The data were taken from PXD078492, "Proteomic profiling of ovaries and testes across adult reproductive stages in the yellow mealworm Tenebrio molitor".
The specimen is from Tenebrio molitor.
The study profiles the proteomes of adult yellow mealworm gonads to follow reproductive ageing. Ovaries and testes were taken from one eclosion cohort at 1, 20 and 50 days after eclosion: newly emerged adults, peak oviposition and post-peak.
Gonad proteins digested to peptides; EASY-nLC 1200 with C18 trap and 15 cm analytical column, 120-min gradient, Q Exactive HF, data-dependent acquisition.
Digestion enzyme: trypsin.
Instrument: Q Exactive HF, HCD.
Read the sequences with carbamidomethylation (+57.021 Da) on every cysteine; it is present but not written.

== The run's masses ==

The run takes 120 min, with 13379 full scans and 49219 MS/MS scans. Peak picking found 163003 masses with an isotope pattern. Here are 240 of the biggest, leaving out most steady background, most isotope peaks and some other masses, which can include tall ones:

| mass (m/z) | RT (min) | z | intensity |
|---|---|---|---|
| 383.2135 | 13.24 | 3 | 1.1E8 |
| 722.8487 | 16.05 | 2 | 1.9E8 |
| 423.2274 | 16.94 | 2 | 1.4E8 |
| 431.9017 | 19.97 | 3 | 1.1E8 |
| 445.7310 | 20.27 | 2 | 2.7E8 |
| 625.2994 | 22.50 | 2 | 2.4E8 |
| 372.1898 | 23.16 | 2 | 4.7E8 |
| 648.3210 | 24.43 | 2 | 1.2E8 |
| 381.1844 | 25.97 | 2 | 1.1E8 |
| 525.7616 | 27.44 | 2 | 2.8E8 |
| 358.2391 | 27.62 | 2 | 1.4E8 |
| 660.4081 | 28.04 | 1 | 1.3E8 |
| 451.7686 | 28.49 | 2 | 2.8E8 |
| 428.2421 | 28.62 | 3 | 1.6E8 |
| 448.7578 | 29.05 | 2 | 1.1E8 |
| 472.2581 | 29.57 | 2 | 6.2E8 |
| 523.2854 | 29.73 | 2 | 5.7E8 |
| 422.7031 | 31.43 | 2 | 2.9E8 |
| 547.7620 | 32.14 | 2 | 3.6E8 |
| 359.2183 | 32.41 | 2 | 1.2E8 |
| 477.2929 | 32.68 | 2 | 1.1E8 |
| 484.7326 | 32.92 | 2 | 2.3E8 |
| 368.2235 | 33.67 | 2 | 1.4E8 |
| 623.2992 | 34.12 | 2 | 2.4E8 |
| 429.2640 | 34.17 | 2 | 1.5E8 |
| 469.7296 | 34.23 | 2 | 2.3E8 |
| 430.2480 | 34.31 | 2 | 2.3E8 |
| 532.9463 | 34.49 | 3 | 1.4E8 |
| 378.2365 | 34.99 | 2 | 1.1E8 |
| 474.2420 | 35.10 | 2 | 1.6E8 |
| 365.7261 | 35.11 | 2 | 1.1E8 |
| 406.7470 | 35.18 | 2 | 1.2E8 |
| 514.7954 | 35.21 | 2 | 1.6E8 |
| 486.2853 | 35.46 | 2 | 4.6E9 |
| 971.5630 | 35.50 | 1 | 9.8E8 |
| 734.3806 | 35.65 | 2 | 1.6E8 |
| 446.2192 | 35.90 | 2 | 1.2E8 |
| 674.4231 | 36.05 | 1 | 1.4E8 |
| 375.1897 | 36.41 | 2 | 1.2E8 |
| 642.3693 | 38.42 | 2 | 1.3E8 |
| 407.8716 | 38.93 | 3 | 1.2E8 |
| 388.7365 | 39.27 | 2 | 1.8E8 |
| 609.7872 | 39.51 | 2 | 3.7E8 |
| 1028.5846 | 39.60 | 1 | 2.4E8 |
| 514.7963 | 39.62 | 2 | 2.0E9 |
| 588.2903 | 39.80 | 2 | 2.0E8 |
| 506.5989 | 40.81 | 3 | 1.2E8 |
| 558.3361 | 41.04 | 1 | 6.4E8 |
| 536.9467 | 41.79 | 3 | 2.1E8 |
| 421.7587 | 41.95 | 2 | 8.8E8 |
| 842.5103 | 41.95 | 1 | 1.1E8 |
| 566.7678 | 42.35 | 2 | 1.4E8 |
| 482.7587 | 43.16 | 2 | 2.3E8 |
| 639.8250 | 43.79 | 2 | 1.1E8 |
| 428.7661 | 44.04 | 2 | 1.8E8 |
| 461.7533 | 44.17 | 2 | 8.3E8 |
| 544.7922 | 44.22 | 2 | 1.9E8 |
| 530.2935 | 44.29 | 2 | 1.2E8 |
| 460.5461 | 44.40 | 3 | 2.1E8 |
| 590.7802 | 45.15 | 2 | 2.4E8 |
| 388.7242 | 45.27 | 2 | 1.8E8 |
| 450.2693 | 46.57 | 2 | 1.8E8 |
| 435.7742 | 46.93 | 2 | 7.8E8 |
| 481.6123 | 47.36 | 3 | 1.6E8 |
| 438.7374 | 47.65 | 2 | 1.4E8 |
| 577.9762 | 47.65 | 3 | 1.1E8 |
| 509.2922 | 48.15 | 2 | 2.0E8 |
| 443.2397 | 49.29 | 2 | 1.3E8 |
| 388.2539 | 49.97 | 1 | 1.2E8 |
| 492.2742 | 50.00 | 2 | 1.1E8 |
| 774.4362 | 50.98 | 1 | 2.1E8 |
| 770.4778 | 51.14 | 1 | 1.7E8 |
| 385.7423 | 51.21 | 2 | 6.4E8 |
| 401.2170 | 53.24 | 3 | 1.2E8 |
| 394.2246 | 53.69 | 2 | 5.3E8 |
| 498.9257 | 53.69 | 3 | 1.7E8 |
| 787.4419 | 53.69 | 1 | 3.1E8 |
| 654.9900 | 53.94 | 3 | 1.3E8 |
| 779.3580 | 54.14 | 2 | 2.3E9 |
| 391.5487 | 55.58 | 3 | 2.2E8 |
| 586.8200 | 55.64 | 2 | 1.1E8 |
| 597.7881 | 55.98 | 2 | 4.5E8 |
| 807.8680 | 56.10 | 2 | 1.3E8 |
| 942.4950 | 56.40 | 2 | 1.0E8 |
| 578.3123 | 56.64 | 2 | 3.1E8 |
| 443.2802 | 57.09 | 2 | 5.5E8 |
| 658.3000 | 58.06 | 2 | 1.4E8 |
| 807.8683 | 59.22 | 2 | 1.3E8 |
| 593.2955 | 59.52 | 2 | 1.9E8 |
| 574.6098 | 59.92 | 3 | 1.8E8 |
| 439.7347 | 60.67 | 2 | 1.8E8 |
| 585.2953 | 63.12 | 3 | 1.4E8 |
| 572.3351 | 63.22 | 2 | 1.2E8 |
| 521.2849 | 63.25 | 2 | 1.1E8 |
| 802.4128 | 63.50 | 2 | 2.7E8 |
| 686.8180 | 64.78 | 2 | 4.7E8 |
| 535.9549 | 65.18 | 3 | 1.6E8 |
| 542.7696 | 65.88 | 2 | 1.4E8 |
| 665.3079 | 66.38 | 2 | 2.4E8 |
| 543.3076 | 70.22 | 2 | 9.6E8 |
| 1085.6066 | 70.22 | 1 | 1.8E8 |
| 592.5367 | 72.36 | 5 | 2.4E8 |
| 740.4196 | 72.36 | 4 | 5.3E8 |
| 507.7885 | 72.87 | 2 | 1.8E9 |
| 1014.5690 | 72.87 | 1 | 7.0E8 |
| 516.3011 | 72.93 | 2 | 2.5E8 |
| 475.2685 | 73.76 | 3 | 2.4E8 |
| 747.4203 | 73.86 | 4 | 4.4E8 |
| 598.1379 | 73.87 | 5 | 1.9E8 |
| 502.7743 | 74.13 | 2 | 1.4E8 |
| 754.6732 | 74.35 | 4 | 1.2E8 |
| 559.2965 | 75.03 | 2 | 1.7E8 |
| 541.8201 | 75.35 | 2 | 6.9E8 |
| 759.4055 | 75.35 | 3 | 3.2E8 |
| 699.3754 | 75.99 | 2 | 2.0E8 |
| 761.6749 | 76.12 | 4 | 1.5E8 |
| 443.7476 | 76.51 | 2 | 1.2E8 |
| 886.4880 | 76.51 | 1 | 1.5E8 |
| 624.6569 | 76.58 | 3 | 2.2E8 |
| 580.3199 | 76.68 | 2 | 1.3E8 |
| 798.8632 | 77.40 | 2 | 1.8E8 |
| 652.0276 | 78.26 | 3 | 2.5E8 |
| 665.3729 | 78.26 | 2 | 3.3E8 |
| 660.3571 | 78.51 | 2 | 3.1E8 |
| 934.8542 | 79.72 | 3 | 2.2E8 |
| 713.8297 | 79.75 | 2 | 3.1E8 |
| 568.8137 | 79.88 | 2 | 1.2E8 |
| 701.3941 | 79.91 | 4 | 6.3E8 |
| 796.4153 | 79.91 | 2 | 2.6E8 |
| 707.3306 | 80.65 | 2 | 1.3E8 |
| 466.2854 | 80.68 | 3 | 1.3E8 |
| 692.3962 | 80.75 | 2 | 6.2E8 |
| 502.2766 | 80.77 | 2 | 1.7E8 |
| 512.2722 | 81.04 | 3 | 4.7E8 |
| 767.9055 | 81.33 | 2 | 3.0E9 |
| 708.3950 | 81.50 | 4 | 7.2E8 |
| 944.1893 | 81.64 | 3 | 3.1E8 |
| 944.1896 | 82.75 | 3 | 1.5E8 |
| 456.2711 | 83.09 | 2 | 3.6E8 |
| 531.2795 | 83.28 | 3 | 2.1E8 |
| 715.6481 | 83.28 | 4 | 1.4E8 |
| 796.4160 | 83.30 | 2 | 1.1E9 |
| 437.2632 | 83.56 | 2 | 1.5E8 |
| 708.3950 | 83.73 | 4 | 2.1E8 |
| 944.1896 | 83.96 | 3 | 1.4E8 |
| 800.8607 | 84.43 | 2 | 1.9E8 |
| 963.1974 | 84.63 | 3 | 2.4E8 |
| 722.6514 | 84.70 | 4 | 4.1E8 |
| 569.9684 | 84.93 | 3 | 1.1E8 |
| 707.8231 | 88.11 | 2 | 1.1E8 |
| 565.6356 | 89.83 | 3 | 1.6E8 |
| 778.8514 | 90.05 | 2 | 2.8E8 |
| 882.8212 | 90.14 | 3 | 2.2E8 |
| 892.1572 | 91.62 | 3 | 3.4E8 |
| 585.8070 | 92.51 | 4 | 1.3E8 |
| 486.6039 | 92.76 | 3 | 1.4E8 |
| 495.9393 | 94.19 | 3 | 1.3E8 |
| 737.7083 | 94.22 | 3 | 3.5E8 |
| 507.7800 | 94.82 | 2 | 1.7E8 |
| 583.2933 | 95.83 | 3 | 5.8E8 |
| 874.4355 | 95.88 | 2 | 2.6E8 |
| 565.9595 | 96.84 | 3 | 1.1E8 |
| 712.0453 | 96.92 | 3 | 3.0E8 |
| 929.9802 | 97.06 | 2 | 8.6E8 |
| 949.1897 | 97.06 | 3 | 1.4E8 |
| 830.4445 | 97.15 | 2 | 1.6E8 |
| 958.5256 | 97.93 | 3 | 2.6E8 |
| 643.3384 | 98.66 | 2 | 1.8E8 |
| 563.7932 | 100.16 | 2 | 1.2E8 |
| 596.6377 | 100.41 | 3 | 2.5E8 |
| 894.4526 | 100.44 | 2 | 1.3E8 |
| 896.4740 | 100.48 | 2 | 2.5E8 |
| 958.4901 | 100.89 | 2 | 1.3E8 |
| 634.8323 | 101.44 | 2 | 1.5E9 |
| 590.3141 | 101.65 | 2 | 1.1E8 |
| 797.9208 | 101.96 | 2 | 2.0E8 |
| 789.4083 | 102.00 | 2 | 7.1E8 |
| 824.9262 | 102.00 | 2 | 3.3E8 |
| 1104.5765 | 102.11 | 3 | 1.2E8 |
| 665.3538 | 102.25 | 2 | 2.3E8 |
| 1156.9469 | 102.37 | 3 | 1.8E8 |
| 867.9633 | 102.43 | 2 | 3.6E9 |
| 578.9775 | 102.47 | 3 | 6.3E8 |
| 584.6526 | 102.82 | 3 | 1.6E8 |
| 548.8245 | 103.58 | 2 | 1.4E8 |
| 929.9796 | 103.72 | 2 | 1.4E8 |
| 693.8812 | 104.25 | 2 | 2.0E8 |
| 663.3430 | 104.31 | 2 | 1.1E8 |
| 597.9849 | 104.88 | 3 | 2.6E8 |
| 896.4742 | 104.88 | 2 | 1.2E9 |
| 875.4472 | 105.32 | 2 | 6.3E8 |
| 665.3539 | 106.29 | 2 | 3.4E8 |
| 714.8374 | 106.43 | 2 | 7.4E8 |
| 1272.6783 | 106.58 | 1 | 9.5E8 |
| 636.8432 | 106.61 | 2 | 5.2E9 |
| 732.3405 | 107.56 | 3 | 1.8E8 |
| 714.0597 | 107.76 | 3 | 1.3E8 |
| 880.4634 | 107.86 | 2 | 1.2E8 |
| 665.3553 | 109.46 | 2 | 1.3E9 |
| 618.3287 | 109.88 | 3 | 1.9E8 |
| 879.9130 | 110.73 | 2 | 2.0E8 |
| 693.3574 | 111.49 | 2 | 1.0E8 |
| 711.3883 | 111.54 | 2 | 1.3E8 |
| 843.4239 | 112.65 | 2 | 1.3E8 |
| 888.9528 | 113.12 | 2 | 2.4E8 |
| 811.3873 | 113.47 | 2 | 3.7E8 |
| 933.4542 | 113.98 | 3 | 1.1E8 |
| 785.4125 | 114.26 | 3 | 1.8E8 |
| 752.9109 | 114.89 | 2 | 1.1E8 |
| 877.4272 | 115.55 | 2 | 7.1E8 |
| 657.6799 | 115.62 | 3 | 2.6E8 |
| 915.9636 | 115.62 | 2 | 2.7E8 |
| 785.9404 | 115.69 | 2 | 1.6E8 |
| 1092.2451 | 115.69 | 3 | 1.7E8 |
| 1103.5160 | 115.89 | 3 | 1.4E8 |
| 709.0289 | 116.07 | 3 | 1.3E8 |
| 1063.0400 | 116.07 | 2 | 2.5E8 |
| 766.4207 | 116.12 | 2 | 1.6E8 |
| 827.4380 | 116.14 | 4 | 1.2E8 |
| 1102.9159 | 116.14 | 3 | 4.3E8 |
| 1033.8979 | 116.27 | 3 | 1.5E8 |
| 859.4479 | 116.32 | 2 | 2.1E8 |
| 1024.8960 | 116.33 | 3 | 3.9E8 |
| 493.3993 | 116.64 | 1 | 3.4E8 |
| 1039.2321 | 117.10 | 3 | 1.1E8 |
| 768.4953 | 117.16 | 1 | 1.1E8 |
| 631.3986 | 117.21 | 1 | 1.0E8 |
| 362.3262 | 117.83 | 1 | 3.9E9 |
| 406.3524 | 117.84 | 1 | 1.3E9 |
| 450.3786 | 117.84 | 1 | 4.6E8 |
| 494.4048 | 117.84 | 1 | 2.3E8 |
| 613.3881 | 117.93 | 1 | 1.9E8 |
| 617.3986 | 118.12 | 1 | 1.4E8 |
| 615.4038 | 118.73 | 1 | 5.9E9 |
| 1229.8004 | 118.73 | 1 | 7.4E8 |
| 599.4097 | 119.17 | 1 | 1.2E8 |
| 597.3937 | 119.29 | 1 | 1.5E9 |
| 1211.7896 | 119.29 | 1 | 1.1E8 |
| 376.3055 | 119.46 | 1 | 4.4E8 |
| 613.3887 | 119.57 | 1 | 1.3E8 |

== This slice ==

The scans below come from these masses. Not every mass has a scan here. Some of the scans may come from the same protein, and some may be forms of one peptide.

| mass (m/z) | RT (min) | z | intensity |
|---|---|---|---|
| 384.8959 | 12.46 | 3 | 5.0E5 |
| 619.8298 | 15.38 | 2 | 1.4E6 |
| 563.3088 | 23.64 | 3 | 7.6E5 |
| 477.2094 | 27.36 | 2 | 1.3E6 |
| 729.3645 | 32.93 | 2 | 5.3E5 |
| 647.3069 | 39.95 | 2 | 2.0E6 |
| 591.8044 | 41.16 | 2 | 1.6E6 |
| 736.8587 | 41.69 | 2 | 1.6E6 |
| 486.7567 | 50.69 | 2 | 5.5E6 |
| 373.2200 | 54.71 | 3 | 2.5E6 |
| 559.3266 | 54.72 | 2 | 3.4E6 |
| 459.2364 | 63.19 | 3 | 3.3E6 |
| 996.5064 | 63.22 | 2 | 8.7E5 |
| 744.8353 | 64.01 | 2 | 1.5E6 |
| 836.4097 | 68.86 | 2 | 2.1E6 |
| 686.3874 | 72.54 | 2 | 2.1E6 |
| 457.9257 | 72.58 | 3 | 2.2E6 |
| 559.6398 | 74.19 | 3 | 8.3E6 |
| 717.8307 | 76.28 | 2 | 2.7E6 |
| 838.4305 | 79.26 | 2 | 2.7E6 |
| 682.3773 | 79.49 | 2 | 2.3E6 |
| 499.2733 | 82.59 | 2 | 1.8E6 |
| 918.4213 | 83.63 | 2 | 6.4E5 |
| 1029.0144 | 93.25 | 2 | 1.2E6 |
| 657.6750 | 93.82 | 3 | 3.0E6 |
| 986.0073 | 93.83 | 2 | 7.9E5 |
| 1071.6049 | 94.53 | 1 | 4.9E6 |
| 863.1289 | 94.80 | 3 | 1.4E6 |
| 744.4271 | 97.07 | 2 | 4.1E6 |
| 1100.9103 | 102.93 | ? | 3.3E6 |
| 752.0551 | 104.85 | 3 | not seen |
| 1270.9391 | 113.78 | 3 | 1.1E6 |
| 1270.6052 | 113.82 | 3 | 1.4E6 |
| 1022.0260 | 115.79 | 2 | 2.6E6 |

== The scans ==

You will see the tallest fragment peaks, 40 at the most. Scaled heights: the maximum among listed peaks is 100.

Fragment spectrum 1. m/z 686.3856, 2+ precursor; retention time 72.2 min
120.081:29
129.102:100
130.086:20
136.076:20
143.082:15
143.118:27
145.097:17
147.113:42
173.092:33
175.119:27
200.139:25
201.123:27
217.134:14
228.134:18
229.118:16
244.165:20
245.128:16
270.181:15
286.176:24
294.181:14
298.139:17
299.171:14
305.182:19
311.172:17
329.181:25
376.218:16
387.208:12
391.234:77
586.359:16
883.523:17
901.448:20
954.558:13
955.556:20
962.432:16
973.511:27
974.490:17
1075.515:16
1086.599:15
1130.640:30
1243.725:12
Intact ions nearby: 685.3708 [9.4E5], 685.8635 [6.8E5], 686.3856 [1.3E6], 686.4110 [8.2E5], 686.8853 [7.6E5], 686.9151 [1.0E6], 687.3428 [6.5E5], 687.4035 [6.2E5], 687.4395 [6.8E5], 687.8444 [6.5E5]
Call: TALLSWNPVDKK
Confidence in the match: fairly confident
Annotation:
| m/z | ion |
|---|---|
| 129.102 | y1-18 |
| 130.086 | y1-17 |
| 145.097 | a2 |
| 147.113 | y1 |
| 173.092 | b2 |
| 286.176 | b3 |
| 311.172 | internal NPV |
| 586.359 | y5 |
| 973.511 | y8 |
| 1086.599 | y9 |
Likely also present: KLGGEISVLVAGTK/2 at m/z 686.41, with y3 305.182, y4 376.218, y12 1130.640, y13 1243.725

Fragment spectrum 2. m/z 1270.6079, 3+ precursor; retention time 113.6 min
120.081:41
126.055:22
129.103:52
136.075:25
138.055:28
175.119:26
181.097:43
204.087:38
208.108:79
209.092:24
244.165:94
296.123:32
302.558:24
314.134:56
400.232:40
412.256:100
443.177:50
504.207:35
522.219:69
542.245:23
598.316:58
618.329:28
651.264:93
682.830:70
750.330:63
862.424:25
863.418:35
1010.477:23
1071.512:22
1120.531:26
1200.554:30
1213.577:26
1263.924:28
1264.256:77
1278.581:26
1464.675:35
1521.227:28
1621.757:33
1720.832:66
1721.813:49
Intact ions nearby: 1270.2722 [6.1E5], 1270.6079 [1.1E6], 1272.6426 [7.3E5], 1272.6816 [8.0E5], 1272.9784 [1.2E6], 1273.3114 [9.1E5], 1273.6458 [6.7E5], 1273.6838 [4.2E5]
Call: QPPTDEVLFQVESSGETDKPFYIECEAIGEPAPK selected as M+2
Confidence in the match: tentative
Annotation:
| m/z | ion |
|---|---|
| 120.081 | imm(F) |
| 129.103 | y1-18 |
| 136.075 | imm(Y) |
| 208.108 | b2-18 |
| 209.092 | b2-17 |
| 244.165 | y2 |
| 296.123 | internal PTD-18 |
| 314.134 | internal PTD |
| 412.256 | y4 |
| 443.177 | internal PTDE |
| 522.219 | b5-17 |
| 542.245 | internal PTDEV |
| 598.316 | y6 |
| 651.264 | b6-17 |
| 750.330 | b7-17 |
| 862.424 | b8-18 |
| 863.418 | b8-17 |
| 1010.477 | b9-17 |
| 1071.512 | y10 |
| 1200.554 | y11 |
| 1263.924 | parent-18^3 |
| 1264.256 | parent-17^3 |
| 1464.675 | y26^2 |
| 1521.227 | y27^2 |
| 1720.832 | y15 |

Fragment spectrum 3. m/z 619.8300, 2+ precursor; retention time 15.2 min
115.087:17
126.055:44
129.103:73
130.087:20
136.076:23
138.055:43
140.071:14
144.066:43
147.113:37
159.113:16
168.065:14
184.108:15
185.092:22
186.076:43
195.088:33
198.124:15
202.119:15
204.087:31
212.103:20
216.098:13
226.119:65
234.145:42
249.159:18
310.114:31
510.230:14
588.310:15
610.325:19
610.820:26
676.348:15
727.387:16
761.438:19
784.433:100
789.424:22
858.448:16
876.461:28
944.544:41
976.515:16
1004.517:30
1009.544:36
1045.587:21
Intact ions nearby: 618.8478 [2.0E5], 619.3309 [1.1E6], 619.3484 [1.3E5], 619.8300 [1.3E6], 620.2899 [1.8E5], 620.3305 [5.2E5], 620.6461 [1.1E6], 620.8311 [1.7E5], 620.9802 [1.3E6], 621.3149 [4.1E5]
Call: QTPQPVNNVNK
Confidence in the match: fairly confident
Annotation:
| m/z | ion |
|---|---|
| 129.103 | y1-18 |
| 130.087 | y1-17 |
| 147.113 | y1 |
| 202.119 | a2 |
| 212.103 | b2-18 |
| 588.310 | y5 |
| 610.820 | parent-18^2 |
| 784.433 | y7 |
| 1009.544 | y9 |

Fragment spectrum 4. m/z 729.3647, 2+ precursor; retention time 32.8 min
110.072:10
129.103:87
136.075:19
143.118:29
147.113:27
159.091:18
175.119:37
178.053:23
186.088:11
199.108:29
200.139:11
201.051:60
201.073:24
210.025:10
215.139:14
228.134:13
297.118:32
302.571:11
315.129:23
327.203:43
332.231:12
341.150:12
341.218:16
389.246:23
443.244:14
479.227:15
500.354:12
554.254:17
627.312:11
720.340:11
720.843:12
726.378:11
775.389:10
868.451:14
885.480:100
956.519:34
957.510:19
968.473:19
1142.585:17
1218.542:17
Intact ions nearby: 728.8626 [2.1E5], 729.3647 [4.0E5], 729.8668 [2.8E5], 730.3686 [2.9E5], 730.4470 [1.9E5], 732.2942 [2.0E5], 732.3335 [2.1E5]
Call: EGQWAPNNLDGKK selected as M+1
Confidence in the match: fairly confident
Annotation:
| m/z | ion |
|---|---|
| 129.103 | y1-18 |
| 147.113 | y1 |
| 159.091 | imm(W) |
| 297.118 | b3-18 |
| 315.129 | b3 |
| 332.231 | y3 |
| 443.244 | y8^2 |
| 554.254 | internal PNNLD |
| 627.312 | y11-17^2 |
| 868.451 | y8-17 |
| 885.480 | y8 |
| 956.519 | y9 |
| 1142.585 | y10 |

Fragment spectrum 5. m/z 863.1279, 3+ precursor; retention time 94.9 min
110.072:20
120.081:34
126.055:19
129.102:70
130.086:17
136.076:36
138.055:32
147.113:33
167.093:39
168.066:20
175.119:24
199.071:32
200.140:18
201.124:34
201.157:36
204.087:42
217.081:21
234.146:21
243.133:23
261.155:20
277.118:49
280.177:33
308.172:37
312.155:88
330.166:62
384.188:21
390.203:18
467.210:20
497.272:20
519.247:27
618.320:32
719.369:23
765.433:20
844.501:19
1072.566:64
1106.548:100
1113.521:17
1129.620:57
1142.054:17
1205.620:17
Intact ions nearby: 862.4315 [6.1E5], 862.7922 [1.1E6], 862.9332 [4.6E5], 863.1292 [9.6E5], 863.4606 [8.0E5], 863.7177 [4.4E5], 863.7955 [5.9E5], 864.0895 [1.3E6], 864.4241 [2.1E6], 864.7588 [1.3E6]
Call: ESLLPTANIASTSATPLTVTNKDNK selected as M+1
Confidence in the match: fairly confident
Annotation:
| m/z | ion |
|---|---|
| 129.102 | y1-18 |
| 130.086 | y1-17 |
| 147.113 | y1 |
| 199.071 | b2-18 |
| 217.081 | b2 |
| 261.155 | y2 |
| 312.155 | b3-18 |
| 330.166 | b3 |
| 384.188 | internal PTAN |
| 497.272 | internal PTANI |
| 618.320 | y5 |
| 719.369 | y6 |
| 1072.566 | y21^2 |
| 1129.620 | y10 |

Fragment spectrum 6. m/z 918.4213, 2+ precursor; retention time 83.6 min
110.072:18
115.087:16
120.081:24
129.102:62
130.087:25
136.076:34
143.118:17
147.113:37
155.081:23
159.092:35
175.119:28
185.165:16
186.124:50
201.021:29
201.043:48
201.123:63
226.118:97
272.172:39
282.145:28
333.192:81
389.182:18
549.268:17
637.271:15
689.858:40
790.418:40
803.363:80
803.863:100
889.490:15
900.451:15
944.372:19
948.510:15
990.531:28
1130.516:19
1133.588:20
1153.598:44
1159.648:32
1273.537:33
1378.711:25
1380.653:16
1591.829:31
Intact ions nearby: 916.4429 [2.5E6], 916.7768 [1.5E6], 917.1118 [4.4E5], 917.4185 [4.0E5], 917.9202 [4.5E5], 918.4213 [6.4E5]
Call: DIPGASYESHDITDWK selected as M+2
Confidence in the match: fairly confident
Annotation:
| m/z | ion |
|---|---|
| 110.072 | imm(H) |
| 129.102 | y1-18 |
| 130.087 | y1-17 |
| 136.076 | imm(Y) |
| 147.113 | y1 |
| 159.092 | imm(W) |
| 201.123 | a2 |
| 226.118 | internal PGA |
| 333.192 | y2 |
| 549.268 | y4 |
| 803.363 | y14^2 |
| 803.863 | y14^2+i |
| 1130.516 | y9 |

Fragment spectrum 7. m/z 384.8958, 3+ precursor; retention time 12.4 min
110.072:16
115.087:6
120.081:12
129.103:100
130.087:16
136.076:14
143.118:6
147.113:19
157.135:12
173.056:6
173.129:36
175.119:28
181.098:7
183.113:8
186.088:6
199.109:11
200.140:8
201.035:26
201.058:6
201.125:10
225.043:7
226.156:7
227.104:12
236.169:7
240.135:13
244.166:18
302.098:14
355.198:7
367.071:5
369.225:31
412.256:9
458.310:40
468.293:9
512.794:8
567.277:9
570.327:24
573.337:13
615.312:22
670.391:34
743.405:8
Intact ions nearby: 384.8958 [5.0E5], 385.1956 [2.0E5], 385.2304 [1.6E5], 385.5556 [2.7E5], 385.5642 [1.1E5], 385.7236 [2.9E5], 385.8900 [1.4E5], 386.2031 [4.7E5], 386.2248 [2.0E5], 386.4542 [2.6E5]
Call: KPEKPN[+0.9840]GILR
Confidence in the match: confident
Annotation:
| m/z | ion |
|---|---|
| 175.119 | y1 |
| 226.156 | b2 |
| 355.198 | b3 |
| 458.310 | y4 |
| 512.794 | y9^2 |
| 567.277 | internal PEKPN[+0.9840] |
| 573.337 | y5 |
| 670.391 | y6 |

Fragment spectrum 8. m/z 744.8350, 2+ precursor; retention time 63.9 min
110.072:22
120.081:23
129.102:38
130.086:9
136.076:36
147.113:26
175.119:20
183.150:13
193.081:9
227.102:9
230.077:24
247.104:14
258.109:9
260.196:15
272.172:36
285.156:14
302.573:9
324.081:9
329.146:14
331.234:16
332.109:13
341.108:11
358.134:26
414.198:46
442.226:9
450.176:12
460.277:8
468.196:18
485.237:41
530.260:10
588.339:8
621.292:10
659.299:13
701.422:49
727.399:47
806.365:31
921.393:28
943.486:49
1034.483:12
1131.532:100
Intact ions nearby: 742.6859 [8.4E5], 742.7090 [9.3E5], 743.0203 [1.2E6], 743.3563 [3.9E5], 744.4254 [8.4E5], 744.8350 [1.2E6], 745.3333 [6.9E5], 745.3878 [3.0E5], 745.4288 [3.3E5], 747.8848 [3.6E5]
Call: NDQPIDFEEEPR
Confidence in the match: confident
Annotation:
| m/z | ion |
|---|---|
| 120.081 | imm(F) |
| 175.119 | y1 |
| 230.077 | b2 |
| 272.172 | y2 |
| 341.108 | b3-17 |
| 358.134 | b3 |
| 530.260 | y4 |
| 621.292 | y10-18^2 |
| 659.299 | y5 |
| 806.365 | y6 |
| 921.393 | y7 |
| 1034.483 | y8 |
| 1131.532 | y9 |

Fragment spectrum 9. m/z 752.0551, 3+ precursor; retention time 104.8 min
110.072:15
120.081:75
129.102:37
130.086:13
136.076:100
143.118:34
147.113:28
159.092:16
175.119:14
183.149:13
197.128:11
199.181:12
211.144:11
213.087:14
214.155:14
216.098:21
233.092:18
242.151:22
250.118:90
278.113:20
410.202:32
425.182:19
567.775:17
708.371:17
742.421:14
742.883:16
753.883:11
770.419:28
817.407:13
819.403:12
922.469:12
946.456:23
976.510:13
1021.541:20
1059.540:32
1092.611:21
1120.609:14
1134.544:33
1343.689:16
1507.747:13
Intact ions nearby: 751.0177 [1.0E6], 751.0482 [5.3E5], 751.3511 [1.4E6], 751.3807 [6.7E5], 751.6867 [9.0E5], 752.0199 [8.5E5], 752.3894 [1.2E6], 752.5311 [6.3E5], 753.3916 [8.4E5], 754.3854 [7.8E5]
Call: TRPAGLSSPPGVPDFDWEVVK
Confidence in the match: fairly confident
Annotation:
| m/z | ion |
|---|---|
| 120.081 | imm(F) |
| 129.102 | y1-18 |
| 130.086 | y1-17 |
| 147.113 | y1 |
| 159.092 | imm(W) |
| 242.151 | internal AGL |
| 567.775 | y9^2 |
| 742.421 | a8 |
| 742.883 | y13^2 |
| 770.419 | b8 |
| 922.469 | y7 |
| 946.456 | b18-18^2 |
| 1021.541 | b11 |
| 1092.611 | a12 |
| 1120.609 | b12 |
| 1134.544 | y9 |

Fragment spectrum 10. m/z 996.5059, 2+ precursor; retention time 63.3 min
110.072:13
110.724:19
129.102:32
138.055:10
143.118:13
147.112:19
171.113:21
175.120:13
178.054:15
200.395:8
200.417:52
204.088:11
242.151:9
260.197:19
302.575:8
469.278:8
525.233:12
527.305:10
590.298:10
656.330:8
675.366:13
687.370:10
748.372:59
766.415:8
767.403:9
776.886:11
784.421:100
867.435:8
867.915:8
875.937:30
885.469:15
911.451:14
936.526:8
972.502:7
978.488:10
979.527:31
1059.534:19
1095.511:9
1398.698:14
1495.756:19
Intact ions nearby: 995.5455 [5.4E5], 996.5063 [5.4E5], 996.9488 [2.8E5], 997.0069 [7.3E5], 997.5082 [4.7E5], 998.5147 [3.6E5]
Call: GIAPTGPPNQSSTPPTNDLK
Confidence in the match: confident
Annotation:
| m/z | ion |
|---|---|
| 129.102 | y1-18 |
| 143.118 | a2 |
| 147.112 | y1 |
| 171.113 | b2 |
| 242.151 | b3 |
| 260.197 | y2 |
| 525.233 | internal PPTND |
| 687.370 | y6 |
| 748.372 | y14^2 |
| 766.415 | y7-18 |
| 767.403 | y7-17 |
| 776.886 | y15^2 |
| 784.421 | y7 |
| 875.937 | y17^2 |
| 885.469 | y8 |
| 911.451 | y18^2 |
| 972.502 | y9 |
| 1059.534 | y10 |
| 1398.698 | y13 |
| 1495.756 | y14 |

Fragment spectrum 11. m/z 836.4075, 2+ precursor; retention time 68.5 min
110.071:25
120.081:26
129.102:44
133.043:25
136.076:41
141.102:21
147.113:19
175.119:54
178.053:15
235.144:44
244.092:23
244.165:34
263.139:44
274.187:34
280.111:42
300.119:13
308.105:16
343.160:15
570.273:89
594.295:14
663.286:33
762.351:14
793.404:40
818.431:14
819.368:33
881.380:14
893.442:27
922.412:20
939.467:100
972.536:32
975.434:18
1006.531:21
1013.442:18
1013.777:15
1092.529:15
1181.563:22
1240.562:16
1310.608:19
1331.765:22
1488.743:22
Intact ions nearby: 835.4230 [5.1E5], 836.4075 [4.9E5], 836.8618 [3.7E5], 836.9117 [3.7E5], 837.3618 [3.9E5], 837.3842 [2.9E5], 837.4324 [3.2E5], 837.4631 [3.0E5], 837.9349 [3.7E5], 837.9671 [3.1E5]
Call: YVVENQPTFQQYR
Confidence in the match: confident
Annotation:
| m/z | ion |
|---|---|
| 120.081 | imm(F) |
| 136.076 | imm(Y) |
| 175.119 | y1 |
| 235.144 | a2 |
| 263.139 | b2 |
| 343.160 | internal VEN |
| 594.295 | y4 |
| 939.467 | y7 |
| 1181.563 | y9 |
| 1310.608 | y10 |

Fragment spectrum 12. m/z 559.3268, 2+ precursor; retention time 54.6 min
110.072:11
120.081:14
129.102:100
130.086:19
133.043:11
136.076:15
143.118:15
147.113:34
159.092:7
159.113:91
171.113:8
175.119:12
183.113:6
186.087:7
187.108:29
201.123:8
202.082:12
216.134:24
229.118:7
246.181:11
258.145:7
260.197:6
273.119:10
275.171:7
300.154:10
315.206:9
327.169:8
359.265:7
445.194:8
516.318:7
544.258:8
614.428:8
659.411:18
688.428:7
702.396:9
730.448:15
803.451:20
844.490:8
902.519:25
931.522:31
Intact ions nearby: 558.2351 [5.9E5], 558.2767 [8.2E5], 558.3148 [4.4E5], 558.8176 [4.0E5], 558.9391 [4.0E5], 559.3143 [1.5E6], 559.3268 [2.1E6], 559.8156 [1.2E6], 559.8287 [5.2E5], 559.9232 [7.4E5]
Call: SKVDITDIVK
Confidence in the match: confident
Annotation:
| m/z | ion |
|---|---|
| 129.102 | y1-18 |
| 130.086 | y1-17 |
| 147.113 | y1 |
| 216.134 | b2 |
| 246.181 | y2 |
| 315.206 | b3 |
| 359.265 | y3 |
| 445.194 | internal DITD |
| 688.428 | y6 |
| 803.451 | y7 |
| 902.519 | y8 |

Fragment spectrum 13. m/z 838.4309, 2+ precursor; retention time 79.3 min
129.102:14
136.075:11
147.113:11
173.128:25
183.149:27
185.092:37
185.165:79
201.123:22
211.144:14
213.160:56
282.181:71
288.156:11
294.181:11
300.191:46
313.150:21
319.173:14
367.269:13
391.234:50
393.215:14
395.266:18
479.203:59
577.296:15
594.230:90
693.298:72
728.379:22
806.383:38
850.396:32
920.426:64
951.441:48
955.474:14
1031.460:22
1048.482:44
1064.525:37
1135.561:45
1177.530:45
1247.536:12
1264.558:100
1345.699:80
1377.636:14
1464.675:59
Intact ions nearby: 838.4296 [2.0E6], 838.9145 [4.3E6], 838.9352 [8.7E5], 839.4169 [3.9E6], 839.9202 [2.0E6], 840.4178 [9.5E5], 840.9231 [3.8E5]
Call: TTQPIALTGSEGEPFK
Confidence in the match: confident
Annotation:
| m/z | ion |
|---|---|
| 129.102 | y1-18 |
| 147.113 | y1 |
| 185.092 | b2-18 |
| 282.181 | internal PIA |
| 294.181 | y2 |
| 313.150 | b3-18 |
| 391.234 | y3 |
| 395.266 | internal PIAL |
| 577.296 | y5 |
| 728.379 | y14-18^2 |
| 850.396 | y8 |
| 951.441 | y9 |
| 1064.525 | y10 |
| 1135.561 | y11 |
| 1345.699 | y13 |
Likely also present: LVSLSEQNLVDCSGR/2 at m/z 838.92, with b2 213.160, b3 300.191, y3 319.173, y4 479.203, y5 594.230, y6 693.298, y7 806.383, y8 920.426, y9 1048.482, y10 1177.530, y11 1264.558, y12 1377.636, y13 1464.675

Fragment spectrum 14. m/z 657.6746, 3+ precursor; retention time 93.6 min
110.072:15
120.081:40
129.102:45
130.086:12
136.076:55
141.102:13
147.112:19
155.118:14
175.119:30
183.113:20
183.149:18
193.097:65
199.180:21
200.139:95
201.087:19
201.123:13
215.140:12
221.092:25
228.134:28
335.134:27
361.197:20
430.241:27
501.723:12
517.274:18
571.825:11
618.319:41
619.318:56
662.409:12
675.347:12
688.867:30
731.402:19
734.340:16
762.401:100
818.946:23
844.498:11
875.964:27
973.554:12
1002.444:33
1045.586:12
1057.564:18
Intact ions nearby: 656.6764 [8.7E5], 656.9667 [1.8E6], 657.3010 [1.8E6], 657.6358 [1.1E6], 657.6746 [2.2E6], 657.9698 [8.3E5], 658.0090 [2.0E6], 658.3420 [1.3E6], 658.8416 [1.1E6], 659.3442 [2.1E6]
Call: GYNIFYRPIIDGTTNAR
Confidence in the match: confident
Annotation:
| m/z | ion |
|---|---|
| 120.081 | imm(F) |
| 136.076 | imm(Y) |
| 175.119 | y1 |
| 193.097 | a2 |
| 200.139 | internal NI-28 |
| 221.092 | b2 |
| 228.134 | internal NI |
| 335.134 | b3 |
| 619.318 | y6 |
| 688.867 | y12^2 |
| 734.340 | y7 |
| 762.401 | y13^2 |
| 818.946 | y14^2 |
| 875.964 | y15^2 |
| 1057.564 | y10 |

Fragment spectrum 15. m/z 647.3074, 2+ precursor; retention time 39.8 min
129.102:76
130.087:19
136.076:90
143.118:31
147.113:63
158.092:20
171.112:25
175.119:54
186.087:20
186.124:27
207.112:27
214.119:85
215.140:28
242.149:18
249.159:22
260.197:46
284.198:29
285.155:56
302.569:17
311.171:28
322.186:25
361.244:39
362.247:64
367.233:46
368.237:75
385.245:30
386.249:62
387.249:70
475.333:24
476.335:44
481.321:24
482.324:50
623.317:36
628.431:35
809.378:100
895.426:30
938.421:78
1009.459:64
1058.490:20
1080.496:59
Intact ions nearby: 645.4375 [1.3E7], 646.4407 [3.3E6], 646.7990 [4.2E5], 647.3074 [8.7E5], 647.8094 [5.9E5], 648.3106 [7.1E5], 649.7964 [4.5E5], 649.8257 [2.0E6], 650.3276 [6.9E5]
Call: VNAAEGETAEFR
Confidence in the match: confident
Annotation:
| m/z | ion |
|---|---|
| 158.092 | y1-17 |
| 175.119 | y1 |
| 186.124 | a2 |
| 214.119 | b2 |
| 285.155 | b3 |
| 322.186 | y2 |
| 623.317 | y5 |
| 809.378 | y7 |
| 938.421 | y8 |
| 1009.459 | y9 |
| 1080.496 | y10 |

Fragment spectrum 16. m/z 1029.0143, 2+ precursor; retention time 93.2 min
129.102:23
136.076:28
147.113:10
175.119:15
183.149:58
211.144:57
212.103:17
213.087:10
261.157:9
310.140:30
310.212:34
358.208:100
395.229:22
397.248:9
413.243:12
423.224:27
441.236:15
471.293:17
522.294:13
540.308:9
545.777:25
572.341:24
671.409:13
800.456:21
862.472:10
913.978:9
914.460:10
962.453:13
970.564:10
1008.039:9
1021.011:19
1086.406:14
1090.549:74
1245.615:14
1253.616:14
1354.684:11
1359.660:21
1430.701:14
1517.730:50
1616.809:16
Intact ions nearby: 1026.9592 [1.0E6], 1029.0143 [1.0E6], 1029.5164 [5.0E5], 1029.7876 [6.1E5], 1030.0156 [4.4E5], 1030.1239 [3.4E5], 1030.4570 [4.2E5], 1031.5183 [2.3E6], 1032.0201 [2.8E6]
Call: ETPIVSANCDAVEVTLPNK
Confidence in the match: confident
Annotation:
| m/z | ion |
|---|---|
| 129.102 | y1-18 |
| 147.113 | y1 |
| 183.149 | internal PI-28 |
| 211.144 | internal PI |
| 212.103 | internal PN |
| 213.087 | b2-18 |
| 261.157 | y2 |
| 310.140 | b3-18 |
| 310.212 | internal PIV |
| 358.208 | y3 |
| 397.248 | internal PIVS |
| 413.243 | a4 |
| 423.224 | b4-18 |
| 441.236 | b4 |
| 471.293 | y4 |
| 522.294 | b5-18 |
| 540.308 | b5 |
| 572.341 | y5 |
| 671.409 | y6 |
| 800.456 | y7 |
| 913.978 | y17^2 |
| 970.564 | y9 |
| 1245.615 | y11 |
| 1359.660 | y12 |
| 1430.701 | y13 |
| 1517.730 | y14 |
| 1616.809 | y15 |

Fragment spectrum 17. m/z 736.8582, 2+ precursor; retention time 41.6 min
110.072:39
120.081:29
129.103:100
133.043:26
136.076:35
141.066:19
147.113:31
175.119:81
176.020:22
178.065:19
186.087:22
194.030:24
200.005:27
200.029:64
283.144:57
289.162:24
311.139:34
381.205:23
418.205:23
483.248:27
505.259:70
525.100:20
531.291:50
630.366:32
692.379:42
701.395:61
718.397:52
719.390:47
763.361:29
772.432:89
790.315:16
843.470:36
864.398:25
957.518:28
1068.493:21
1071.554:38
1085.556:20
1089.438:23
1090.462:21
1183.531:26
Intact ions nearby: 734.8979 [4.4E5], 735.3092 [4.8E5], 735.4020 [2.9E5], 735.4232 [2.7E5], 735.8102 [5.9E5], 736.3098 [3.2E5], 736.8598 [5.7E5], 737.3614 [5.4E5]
Call: ANSENNAAAVIENR
Confidence in the match: confident
Annotation:
| m/z | ion |
|---|---|
| 175.119 | y1 |
| 186.087 | b2 |
| 289.162 | y2 |
| 418.205 | y3 |
| 531.291 | y4 |
| 701.395 | y6 |
| 772.432 | y7 |
| 843.470 | y8 |
| 957.518 | y9 |
| 1071.554 | y10 |

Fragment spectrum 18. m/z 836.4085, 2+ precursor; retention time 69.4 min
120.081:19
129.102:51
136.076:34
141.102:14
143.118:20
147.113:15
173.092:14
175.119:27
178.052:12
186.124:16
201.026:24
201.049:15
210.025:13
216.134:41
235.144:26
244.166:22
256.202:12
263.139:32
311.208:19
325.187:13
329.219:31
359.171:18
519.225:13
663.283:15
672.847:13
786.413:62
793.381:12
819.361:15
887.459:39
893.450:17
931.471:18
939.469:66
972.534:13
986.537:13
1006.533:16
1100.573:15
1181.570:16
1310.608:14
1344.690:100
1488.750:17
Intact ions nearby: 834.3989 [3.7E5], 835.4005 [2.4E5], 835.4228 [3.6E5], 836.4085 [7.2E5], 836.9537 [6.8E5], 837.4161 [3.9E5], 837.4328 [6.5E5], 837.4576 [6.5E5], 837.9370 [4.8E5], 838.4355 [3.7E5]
The same precursor as scan 11. The peaks in common include that scan's b2, y1, y7, y9 and y10.
Call: YVVENQPTFQQYR
Confidence in the match: fairly confident
Annotation:
| m/z | ion |
|---|---|
| 120.081 | imm(F) |
| 136.076 | imm(Y) |
| 175.119 | y1 |
| 235.144 | a2 |
| 263.139 | b2 |
| 939.469 | y7 |
| 1181.570 | y9 |
| 1310.608 | y10 |

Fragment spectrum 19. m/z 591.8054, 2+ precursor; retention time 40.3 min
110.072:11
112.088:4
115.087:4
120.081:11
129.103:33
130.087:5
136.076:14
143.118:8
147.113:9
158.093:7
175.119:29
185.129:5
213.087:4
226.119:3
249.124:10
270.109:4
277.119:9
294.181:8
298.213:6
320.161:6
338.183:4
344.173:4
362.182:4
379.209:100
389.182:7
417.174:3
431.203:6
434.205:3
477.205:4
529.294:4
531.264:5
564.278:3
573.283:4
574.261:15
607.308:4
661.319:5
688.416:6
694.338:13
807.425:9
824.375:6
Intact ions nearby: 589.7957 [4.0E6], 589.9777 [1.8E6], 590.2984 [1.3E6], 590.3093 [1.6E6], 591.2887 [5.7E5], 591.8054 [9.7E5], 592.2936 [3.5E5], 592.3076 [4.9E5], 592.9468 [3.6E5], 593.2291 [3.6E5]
Call: EFVLSSSNTAK
Confidence in the match: confident
Annotation:
| m/z | ion |
|---|---|
| 120.081 | imm(F) |
| 129.103 | y1-18 |
| 130.087 | y1-17 |
| 147.113 | y1 |
| 249.124 | a2 |
| 277.119 | b2 |
| 607.308 | y6 |
| 694.338 | y7 |
| 807.425 | y8 |

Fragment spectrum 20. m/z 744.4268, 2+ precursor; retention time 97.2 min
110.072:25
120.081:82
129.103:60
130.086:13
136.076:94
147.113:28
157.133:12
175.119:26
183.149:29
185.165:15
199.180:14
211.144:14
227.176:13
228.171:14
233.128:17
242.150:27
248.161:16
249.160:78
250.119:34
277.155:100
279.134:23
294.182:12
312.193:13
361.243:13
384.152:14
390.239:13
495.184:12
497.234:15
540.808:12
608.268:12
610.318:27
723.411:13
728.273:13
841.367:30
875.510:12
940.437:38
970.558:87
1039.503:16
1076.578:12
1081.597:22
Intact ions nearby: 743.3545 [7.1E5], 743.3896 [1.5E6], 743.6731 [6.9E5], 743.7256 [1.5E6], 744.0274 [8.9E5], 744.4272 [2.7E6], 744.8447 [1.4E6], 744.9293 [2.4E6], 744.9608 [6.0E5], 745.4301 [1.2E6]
Call: YLIQPNGDLIITK
Confidence in the match: confident
Annotation:
| m/z | ion |
|---|---|
| 129.103 | y1-18 |
| 130.086 | y1-17 |
| 136.076 | imm(Y) |
| 147.113 | y1 |
| 199.180 | internal LI-28 |
| 227.176 | internal LI |
| 242.150 | internal IQ |
| 248.161 | y2 |
| 249.160 | a2 |
| 277.155 | b2 |
| 361.243 | y3 |
| 384.152 | internal PNGD |
| 390.239 | b3 |
| 497.234 | internal PNGDL |
| 540.808 | y10-18^2 |
| 610.318 | internal PNGDLI |
| 970.558 | y9 |
| 1081.597 | y10-17 |

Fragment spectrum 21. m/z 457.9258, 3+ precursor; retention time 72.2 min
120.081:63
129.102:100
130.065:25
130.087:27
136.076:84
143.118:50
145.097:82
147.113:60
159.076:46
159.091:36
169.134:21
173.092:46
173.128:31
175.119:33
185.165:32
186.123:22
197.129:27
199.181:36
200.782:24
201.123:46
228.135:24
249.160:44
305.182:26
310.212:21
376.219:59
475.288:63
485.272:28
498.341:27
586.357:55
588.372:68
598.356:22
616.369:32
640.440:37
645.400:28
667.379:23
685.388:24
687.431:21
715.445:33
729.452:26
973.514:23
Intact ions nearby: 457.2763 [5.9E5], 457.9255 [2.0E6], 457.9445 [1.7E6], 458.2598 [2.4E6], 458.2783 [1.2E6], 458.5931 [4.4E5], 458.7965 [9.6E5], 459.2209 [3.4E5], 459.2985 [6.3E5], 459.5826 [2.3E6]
Same neutral mass as scan 1, at another charge and at about the same time. Shared peaks include scan 1's b2, y1, y5 and y8.
Call: TALLSWNPVDKK
Confidence in the match: fairly confident
Annotation:
| m/z | ion |
|---|---|
| 129.102 | y1-18 |
| 130.087 | y1-17 |
| 145.097 | a2 |
| 147.113 | y1 |
| 159.091 | imm(W) |
| 173.092 | b2 |
| 586.357 | y5 |
| 973.514 | y8 |
Likely also present: KLGGEISVLVAGTK/3 at m/z 457.94, with y3 305.182, y4 376.219, y5 475.288, b5 485.272, y6 588.372, b6 598.356, b7 685.388

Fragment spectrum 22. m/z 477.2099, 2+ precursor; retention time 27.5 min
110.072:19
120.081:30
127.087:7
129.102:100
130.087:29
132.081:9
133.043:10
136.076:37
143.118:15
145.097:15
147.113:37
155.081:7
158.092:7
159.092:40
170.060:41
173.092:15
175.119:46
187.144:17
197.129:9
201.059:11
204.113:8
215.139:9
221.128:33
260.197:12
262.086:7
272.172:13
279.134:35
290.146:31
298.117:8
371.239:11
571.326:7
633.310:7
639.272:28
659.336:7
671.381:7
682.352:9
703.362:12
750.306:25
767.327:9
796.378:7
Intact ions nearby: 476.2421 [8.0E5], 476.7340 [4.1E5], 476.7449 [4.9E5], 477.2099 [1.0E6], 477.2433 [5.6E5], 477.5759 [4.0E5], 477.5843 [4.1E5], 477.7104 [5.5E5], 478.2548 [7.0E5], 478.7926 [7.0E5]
Call: WQAYDDR
Confidence in the match: confident
Annotation:
| m/z | ion |
|---|---|
| 136.076 | imm(Y) |
| 158.092 | y1-17 |
| 159.092 | imm(W) |
| 175.119 | y1 |
| 290.146 | y2 |
| 298.117 | b2-17 |
| 639.272 | y5 |
| 750.306 | y6-17 |
| 767.327 | y6 |

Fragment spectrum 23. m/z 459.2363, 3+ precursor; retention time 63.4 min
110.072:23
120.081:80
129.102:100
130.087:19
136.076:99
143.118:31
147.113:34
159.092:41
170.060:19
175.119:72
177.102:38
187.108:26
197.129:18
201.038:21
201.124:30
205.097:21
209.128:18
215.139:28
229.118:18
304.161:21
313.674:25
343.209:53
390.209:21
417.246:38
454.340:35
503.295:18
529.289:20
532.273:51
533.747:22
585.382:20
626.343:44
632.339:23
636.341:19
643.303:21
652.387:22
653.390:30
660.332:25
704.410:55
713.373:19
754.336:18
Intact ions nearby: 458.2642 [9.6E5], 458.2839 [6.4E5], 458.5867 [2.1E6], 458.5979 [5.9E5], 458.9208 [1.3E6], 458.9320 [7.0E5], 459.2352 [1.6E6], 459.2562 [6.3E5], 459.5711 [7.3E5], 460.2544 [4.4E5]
Call: WSLNDKELTGGR
Confidence in the match: leaning
Annotation:
| m/z | ion |
|---|---|
| 159.092 | imm(W) |
| 175.119 | y1 |
| 390.209 | y4 |
| 503.295 | y5 |
| 632.339 | y6 |
Likely also present: KLVLMEQDLER/3 at m/z 458.59, with y2 304.161, y3 417.246, b4 454.340, y4 532.273, b5 585.382, y5 660.332

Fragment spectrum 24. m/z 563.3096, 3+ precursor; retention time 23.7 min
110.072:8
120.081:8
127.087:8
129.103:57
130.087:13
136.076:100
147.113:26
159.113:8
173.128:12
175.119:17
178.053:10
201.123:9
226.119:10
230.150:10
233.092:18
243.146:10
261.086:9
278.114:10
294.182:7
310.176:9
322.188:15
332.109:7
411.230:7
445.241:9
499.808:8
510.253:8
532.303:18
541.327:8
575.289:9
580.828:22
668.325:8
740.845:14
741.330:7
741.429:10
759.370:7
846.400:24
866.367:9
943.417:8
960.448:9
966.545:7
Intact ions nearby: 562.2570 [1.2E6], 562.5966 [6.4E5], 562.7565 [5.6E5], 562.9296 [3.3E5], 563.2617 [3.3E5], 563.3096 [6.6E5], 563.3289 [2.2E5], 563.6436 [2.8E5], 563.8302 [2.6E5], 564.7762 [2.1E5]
Call: QAAASVPPPQPAKPNSK
Confidence in the match: fairly confident
Annotation:
| m/z | ion |
|---|---|
| 129.103 | y1-18 |
| 130.087 | y1-17 |
| 147.113 | y1 |
| 243.146 | a3 |
| 294.182 | internal VPP |
| 445.241 | y4 |
| 532.303 | y10^2 |
| 580.828 | y11^2 |
| 741.429 | y7 |
| 966.545 | y9 |
Likely also present: YNSGQYTYK/2 at m/z 562.26, with b2 278.114, y2 310.176, y3 411.230, y6 759.370, y7 846.400, y8 960.448

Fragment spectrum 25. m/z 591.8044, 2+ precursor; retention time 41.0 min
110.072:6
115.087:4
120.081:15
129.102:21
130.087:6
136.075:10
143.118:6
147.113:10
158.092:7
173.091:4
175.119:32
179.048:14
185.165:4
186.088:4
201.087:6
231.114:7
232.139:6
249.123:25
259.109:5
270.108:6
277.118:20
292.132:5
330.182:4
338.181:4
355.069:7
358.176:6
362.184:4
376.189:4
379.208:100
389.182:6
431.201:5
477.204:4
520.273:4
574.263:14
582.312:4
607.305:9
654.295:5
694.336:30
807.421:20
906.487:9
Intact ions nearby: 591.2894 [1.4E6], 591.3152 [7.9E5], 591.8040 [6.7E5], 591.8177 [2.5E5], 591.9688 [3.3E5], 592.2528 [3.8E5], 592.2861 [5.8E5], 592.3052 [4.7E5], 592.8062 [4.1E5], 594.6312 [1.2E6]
The same precursor as scan 19. Shared peaks include scan 19's b2, y1, y6, y7 and y8.
Call: EFVLSSSNTAK
Confidence in the match: confident
Annotation:
| m/z | ion |
|---|---|
| 120.081 | imm(F) |
| 129.102 | y1-18 |
| 130.087 | y1-17 |
| 147.113 | y1 |
| 249.123 | a2 |
| 259.109 | b2-18 |
| 277.118 | b2 |
| 358.176 | b3-18 |
| 376.189 | b3 |
| 520.273 | y5 |
| 607.305 | y6 |
| 694.336 | y7 |
| 807.421 | y8 |
| 906.487 | y9 |

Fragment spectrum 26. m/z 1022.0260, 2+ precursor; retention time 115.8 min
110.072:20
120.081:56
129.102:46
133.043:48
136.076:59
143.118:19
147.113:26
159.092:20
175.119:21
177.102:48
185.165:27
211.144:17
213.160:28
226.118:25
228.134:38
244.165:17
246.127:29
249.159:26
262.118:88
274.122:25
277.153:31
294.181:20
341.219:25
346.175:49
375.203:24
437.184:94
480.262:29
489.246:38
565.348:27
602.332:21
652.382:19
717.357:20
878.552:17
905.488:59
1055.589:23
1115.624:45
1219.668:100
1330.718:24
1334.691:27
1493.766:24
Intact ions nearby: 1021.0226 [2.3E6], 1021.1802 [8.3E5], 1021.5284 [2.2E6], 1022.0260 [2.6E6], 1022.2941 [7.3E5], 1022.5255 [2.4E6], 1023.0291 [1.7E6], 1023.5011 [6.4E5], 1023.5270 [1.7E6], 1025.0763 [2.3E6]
Call: LYCIYGGTPLPQTVWFK
Confidence in the match: confident
Annotation:
| m/z | ion |
|---|---|
| 120.081 | imm(F) |
| 129.102 | y1-18 |
| 133.043 | imm(C(cam)) |
| 136.076 | imm(Y) |
| 147.113 | y1 |
| 159.092 | imm(W) |
| 249.159 | a2 |
| 277.153 | b2 |
| 294.181 | y2 |
| 437.184 | b3 |
| 480.262 | y3 |
| 905.488 | y7 |
| 1115.624 | y9 |
| 1330.718 | y12 |
| 1493.766 | y13 |

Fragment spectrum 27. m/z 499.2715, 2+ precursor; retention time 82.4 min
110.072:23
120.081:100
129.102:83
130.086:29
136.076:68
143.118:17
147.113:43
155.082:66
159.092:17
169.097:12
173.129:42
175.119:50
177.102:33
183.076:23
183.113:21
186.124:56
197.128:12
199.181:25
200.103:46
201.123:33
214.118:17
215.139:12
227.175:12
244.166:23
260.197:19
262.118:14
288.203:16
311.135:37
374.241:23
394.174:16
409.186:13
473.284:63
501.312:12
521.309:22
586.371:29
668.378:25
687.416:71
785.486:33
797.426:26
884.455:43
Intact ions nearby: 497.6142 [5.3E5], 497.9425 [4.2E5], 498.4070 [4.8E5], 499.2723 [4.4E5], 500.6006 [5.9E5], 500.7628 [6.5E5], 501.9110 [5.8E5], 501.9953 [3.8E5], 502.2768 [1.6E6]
Call: LSEFFNLK
Confidence in the match: confident
Annotation:
| m/z | ion |
|---|---|
| 120.081 | imm(F) |
| 129.102 | y1-18 |
| 130.086 | y1-17 |
| 147.113 | y1 |
| 173.129 | a2 |
| 183.113 | b2-18 |
| 201.123 | b2 |
| 260.197 | y2 |
| 374.241 | y3 |
| 409.186 | internal FFN |
| 521.309 | y4 |
| 668.378 | y5 |
| 797.426 | y6 |
| 884.455 | y7 |

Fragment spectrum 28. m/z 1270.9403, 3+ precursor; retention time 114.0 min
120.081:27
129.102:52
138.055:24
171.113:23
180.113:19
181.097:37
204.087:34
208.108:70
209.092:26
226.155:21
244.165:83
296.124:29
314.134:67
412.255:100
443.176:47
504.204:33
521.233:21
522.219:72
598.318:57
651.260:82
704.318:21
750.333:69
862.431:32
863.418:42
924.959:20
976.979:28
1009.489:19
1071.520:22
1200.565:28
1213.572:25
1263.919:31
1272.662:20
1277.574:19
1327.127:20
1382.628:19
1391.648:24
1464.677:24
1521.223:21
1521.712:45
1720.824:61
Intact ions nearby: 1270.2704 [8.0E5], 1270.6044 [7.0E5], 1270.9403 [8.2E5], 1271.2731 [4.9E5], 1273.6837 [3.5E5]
Call: QPPTDEVLFQVESSGETDKPFYIECEAIGEPAPK selected as M+3
Confidence in the match: fairly confident
Annotation:
| m/z | ion |
|---|---|
| 120.081 | imm(F) |
| 129.102 | y1-18 |
| 171.113 | internal IG |
| 208.108 | b2-18 |
| 209.092 | b2-17 |
| 226.155 | y2-18 |
| 244.165 | y2 |
| 296.124 | internal PTD-18 |
| 314.134 | internal PTD |
| 412.255 | y4 |
| 443.176 | internal PTDE |
| 521.233 | b5-18 |
| 522.219 | b5-17 |
| 598.318 | y6 |
| 651.260 | b6-17 |
| 750.333 | b7-17 |
| 862.431 | b8-18 |
| 863.418 | b8-17 |
| 924.959 | y16^2 |
| 1009.489 | b9-18 |
| 1071.520 | y10 |
| 1200.565 | y11 |
| 1263.919 | parent-18^3 |
| 1277.574 | y23^2 |
| 1327.127 | y24^2 |
| 1382.628 | y25-17^2 |
| 1464.677 | y26^2 |
| 1521.223 | y27^2 |
| 1521.712 | y27^2+i |
| 1720.824 | y15 |

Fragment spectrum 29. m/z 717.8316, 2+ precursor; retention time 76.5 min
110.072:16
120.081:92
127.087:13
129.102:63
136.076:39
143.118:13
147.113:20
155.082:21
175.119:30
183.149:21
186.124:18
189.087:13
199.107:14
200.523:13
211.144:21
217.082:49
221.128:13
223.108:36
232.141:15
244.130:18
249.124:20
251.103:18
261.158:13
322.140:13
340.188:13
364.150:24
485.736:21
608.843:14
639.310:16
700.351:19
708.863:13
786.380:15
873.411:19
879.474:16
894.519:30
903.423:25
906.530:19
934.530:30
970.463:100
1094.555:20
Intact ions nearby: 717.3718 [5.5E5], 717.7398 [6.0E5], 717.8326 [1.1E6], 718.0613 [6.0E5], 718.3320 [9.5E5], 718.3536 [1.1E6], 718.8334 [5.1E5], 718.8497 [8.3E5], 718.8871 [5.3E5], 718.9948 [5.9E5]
Call: TDFTPSFTNYGGK
Confidence in the match: confident
Annotation:
| m/z | ion |
|---|---|
| 120.081 | imm(F) |
| 129.102 | y1-18 |
| 136.076 | imm(Y) |
| 147.113 | y1 |
| 186.124 | y2-18 |
| 189.087 | a2 |
| 199.107 | internal TP |
| 217.082 | b2 |
| 221.128 | internal FT-28 |
| 244.130 | y3-17 |
| 249.124 | internal FT |
| 261.158 | y3 |
| 364.150 | b3 |
| 485.736 | y9^2 |
| 639.310 | y6 |
| 786.380 | y7 |
| 873.411 | y8 |
| 970.463 | y9 |

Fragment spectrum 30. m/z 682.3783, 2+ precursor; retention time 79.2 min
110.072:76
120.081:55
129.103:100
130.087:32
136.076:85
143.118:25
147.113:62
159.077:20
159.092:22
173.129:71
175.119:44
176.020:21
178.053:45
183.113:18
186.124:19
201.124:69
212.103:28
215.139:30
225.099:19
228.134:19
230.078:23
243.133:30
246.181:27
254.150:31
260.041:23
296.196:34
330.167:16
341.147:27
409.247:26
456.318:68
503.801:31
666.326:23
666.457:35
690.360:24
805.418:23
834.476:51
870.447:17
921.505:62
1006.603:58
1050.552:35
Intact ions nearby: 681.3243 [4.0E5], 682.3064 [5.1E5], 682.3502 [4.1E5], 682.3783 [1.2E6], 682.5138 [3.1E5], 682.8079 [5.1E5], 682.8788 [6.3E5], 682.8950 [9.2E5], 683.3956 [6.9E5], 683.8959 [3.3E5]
Call: LSLESPNTIYVK
Confidence in the match: confident
Annotation:
| m/z | ion |
|---|---|
| 129.103 | y1-18 |
| 130.087 | y1-17 |
| 136.076 | imm(Y) |
| 147.113 | y1 |
| 173.129 | a2 |
| 183.113 | b2-18 |
| 201.124 | b2 |
| 246.181 | y2 |
| 296.196 | b3-18 |
| 330.167 | internal SLE |
| 409.247 | y3 |
| 834.476 | y7 |
| 921.505 | y8 |
| 1050.552 | y9 |

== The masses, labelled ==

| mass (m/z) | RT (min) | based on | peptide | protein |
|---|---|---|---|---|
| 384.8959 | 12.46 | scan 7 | KPEKPN[+0.9840]GILR | Uncharacterized protein (A0A8J6HP12) |
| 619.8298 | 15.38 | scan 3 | QTPQPVNNVNK | Uncharacterized protein (A0A8J6L939) |
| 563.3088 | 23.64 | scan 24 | QAAASVPPPQPAKPNSK | Uncharacterized protein (A0A8J6L939) |
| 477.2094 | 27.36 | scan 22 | WQAYDDR | Uncharacterized protein (A0A8J6HP12) |
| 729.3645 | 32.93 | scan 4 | EGQWAPNNLDGKK selected as M+1 | Uncharacterized protein (A0A8J6L939) |
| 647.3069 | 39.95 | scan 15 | VNAAEGETAEFR | Uncharacterized protein (A0A8J6HP12) |
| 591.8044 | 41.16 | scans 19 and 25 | EFVLSSSNTAK | Uncharacterized protein (A0A8J6L939) |
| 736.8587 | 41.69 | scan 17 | ANSENNAAAVIENR | Uncharacterized protein (A0A8J6L939) |
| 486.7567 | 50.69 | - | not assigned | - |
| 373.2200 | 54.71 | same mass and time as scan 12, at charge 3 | SKVDITDIVK | Uncharacterized protein (A0A8J6L939) |
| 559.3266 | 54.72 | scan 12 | SKVDITDIVK | Uncharacterized protein (A0A8J6L939) |
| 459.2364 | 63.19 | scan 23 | WSLNDKELTGGR (uncertain) | Uncharacterized protein (A0A8J6HP12), if the peptide is right |
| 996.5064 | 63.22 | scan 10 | GIAPTGPPNQSSTPPTNDLK | Uncharacterized protein (A0A8J6L939) |
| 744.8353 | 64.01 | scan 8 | NDQPIDFEEEPR | Uncharacterized protein (A0A8J6HP12) |
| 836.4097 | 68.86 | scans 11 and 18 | YVVENQPTFQQYR | Uncharacterized protein (A0A8J6HP12) |
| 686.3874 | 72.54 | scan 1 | TALLSWNPVDKK | Uncharacterized protein (A0A8J6HP12) |
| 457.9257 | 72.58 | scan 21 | TALLSWNPVDKK | Uncharacterized protein (A0A8J6HP12) |
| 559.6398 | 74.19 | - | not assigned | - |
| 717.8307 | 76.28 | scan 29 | TDFTPSFTNYGGK | Uncharacterized protein (A0A8J6L939) |
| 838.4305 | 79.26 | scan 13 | TTQPIALTGSEGEPFK | Uncharacterized protein (A0A8J6HP12) |
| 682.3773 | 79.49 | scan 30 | LSLESPNTIYVK | Uncharacterized protein (A0A8J6HP12) |
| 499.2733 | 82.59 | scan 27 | LSEFFNLK | Uncharacterized protein (A0A8J6L939) |
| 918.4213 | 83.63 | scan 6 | DIPGASYESHDITDWK selected as M+2 | Uncharacterized protein (A0A8J6HP12) |
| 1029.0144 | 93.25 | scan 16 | ETPIVSANCDAVEVTLPNK | Uncharacterized protein (A0A8J6L939) |
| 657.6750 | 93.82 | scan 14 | GYNIFYRPIIDGTTNAR | Uncharacterized protein (A0A8J6HP12) |
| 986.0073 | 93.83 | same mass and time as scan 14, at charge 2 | GYNIFYRPIIDGTTNAR | Uncharacterized protein (A0A8J6HP12) |
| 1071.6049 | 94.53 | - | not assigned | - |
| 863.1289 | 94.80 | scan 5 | ESLLPTANIASTSATPLTVTNKDNK selected as M+1 | Uncharacterized protein (A0A8J6L939) |
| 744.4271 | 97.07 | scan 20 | YLIQPNGDLIITK | Uncharacterized protein (A0A8J6HP12) |
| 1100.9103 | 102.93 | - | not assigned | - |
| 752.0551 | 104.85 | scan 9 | TRPAGLSSPPGVPDFDWEVVK | Uncharacterized protein (A0A8J6HP12) |
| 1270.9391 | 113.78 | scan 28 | QPPTDEVLFQVESSGETDKPFYIECEAIGEPAPK selected as M+3 | Uncharacterized protein (A0A8J6HP12) |
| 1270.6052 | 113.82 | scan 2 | QPPTDEVLFQVESSGETDKPFYIECEAIGEPAPK selected as M+2 (uncertain) | Uncharacterized protein (A0A8J6HP12), if the peptide is right |
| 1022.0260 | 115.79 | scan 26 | LYCIYGGTPLPQTVWFK | Uncharacterized protein (A0A8J6HP12) |

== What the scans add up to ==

- Scans 1, 6, 7, 8, 9, 11, 13, 14, 15, 18, 20, 21, 22, 26, 28 and 30: 14 peptides of Uncharacterized protein (GEV33_004641, A0A8J6HP12). These scans cover residues 17-50, 62-68, 119-134, 247-263, 346-357, 475-487, 557-568, 754-769, 773-785, 830-841, 947-973, 1021-1041 and 1278-1289 of its 1544 residues. Scans 2 and 23 may belong here too.
- Scans 3, 4, 5, 10, 12, 16, 17, 19, 24, 25, 27 and 29: 11 peptides of Uncharacterized protein (GEV33_012393, A0A8J6L939). These scans cover residues 737-756, 954-964, 1029-1058, 1110-1134, 1265-1281, 1367-1376, 1416-1429, 1436-1448, 1494-1506 and 2207-2214 of its 2360 residues.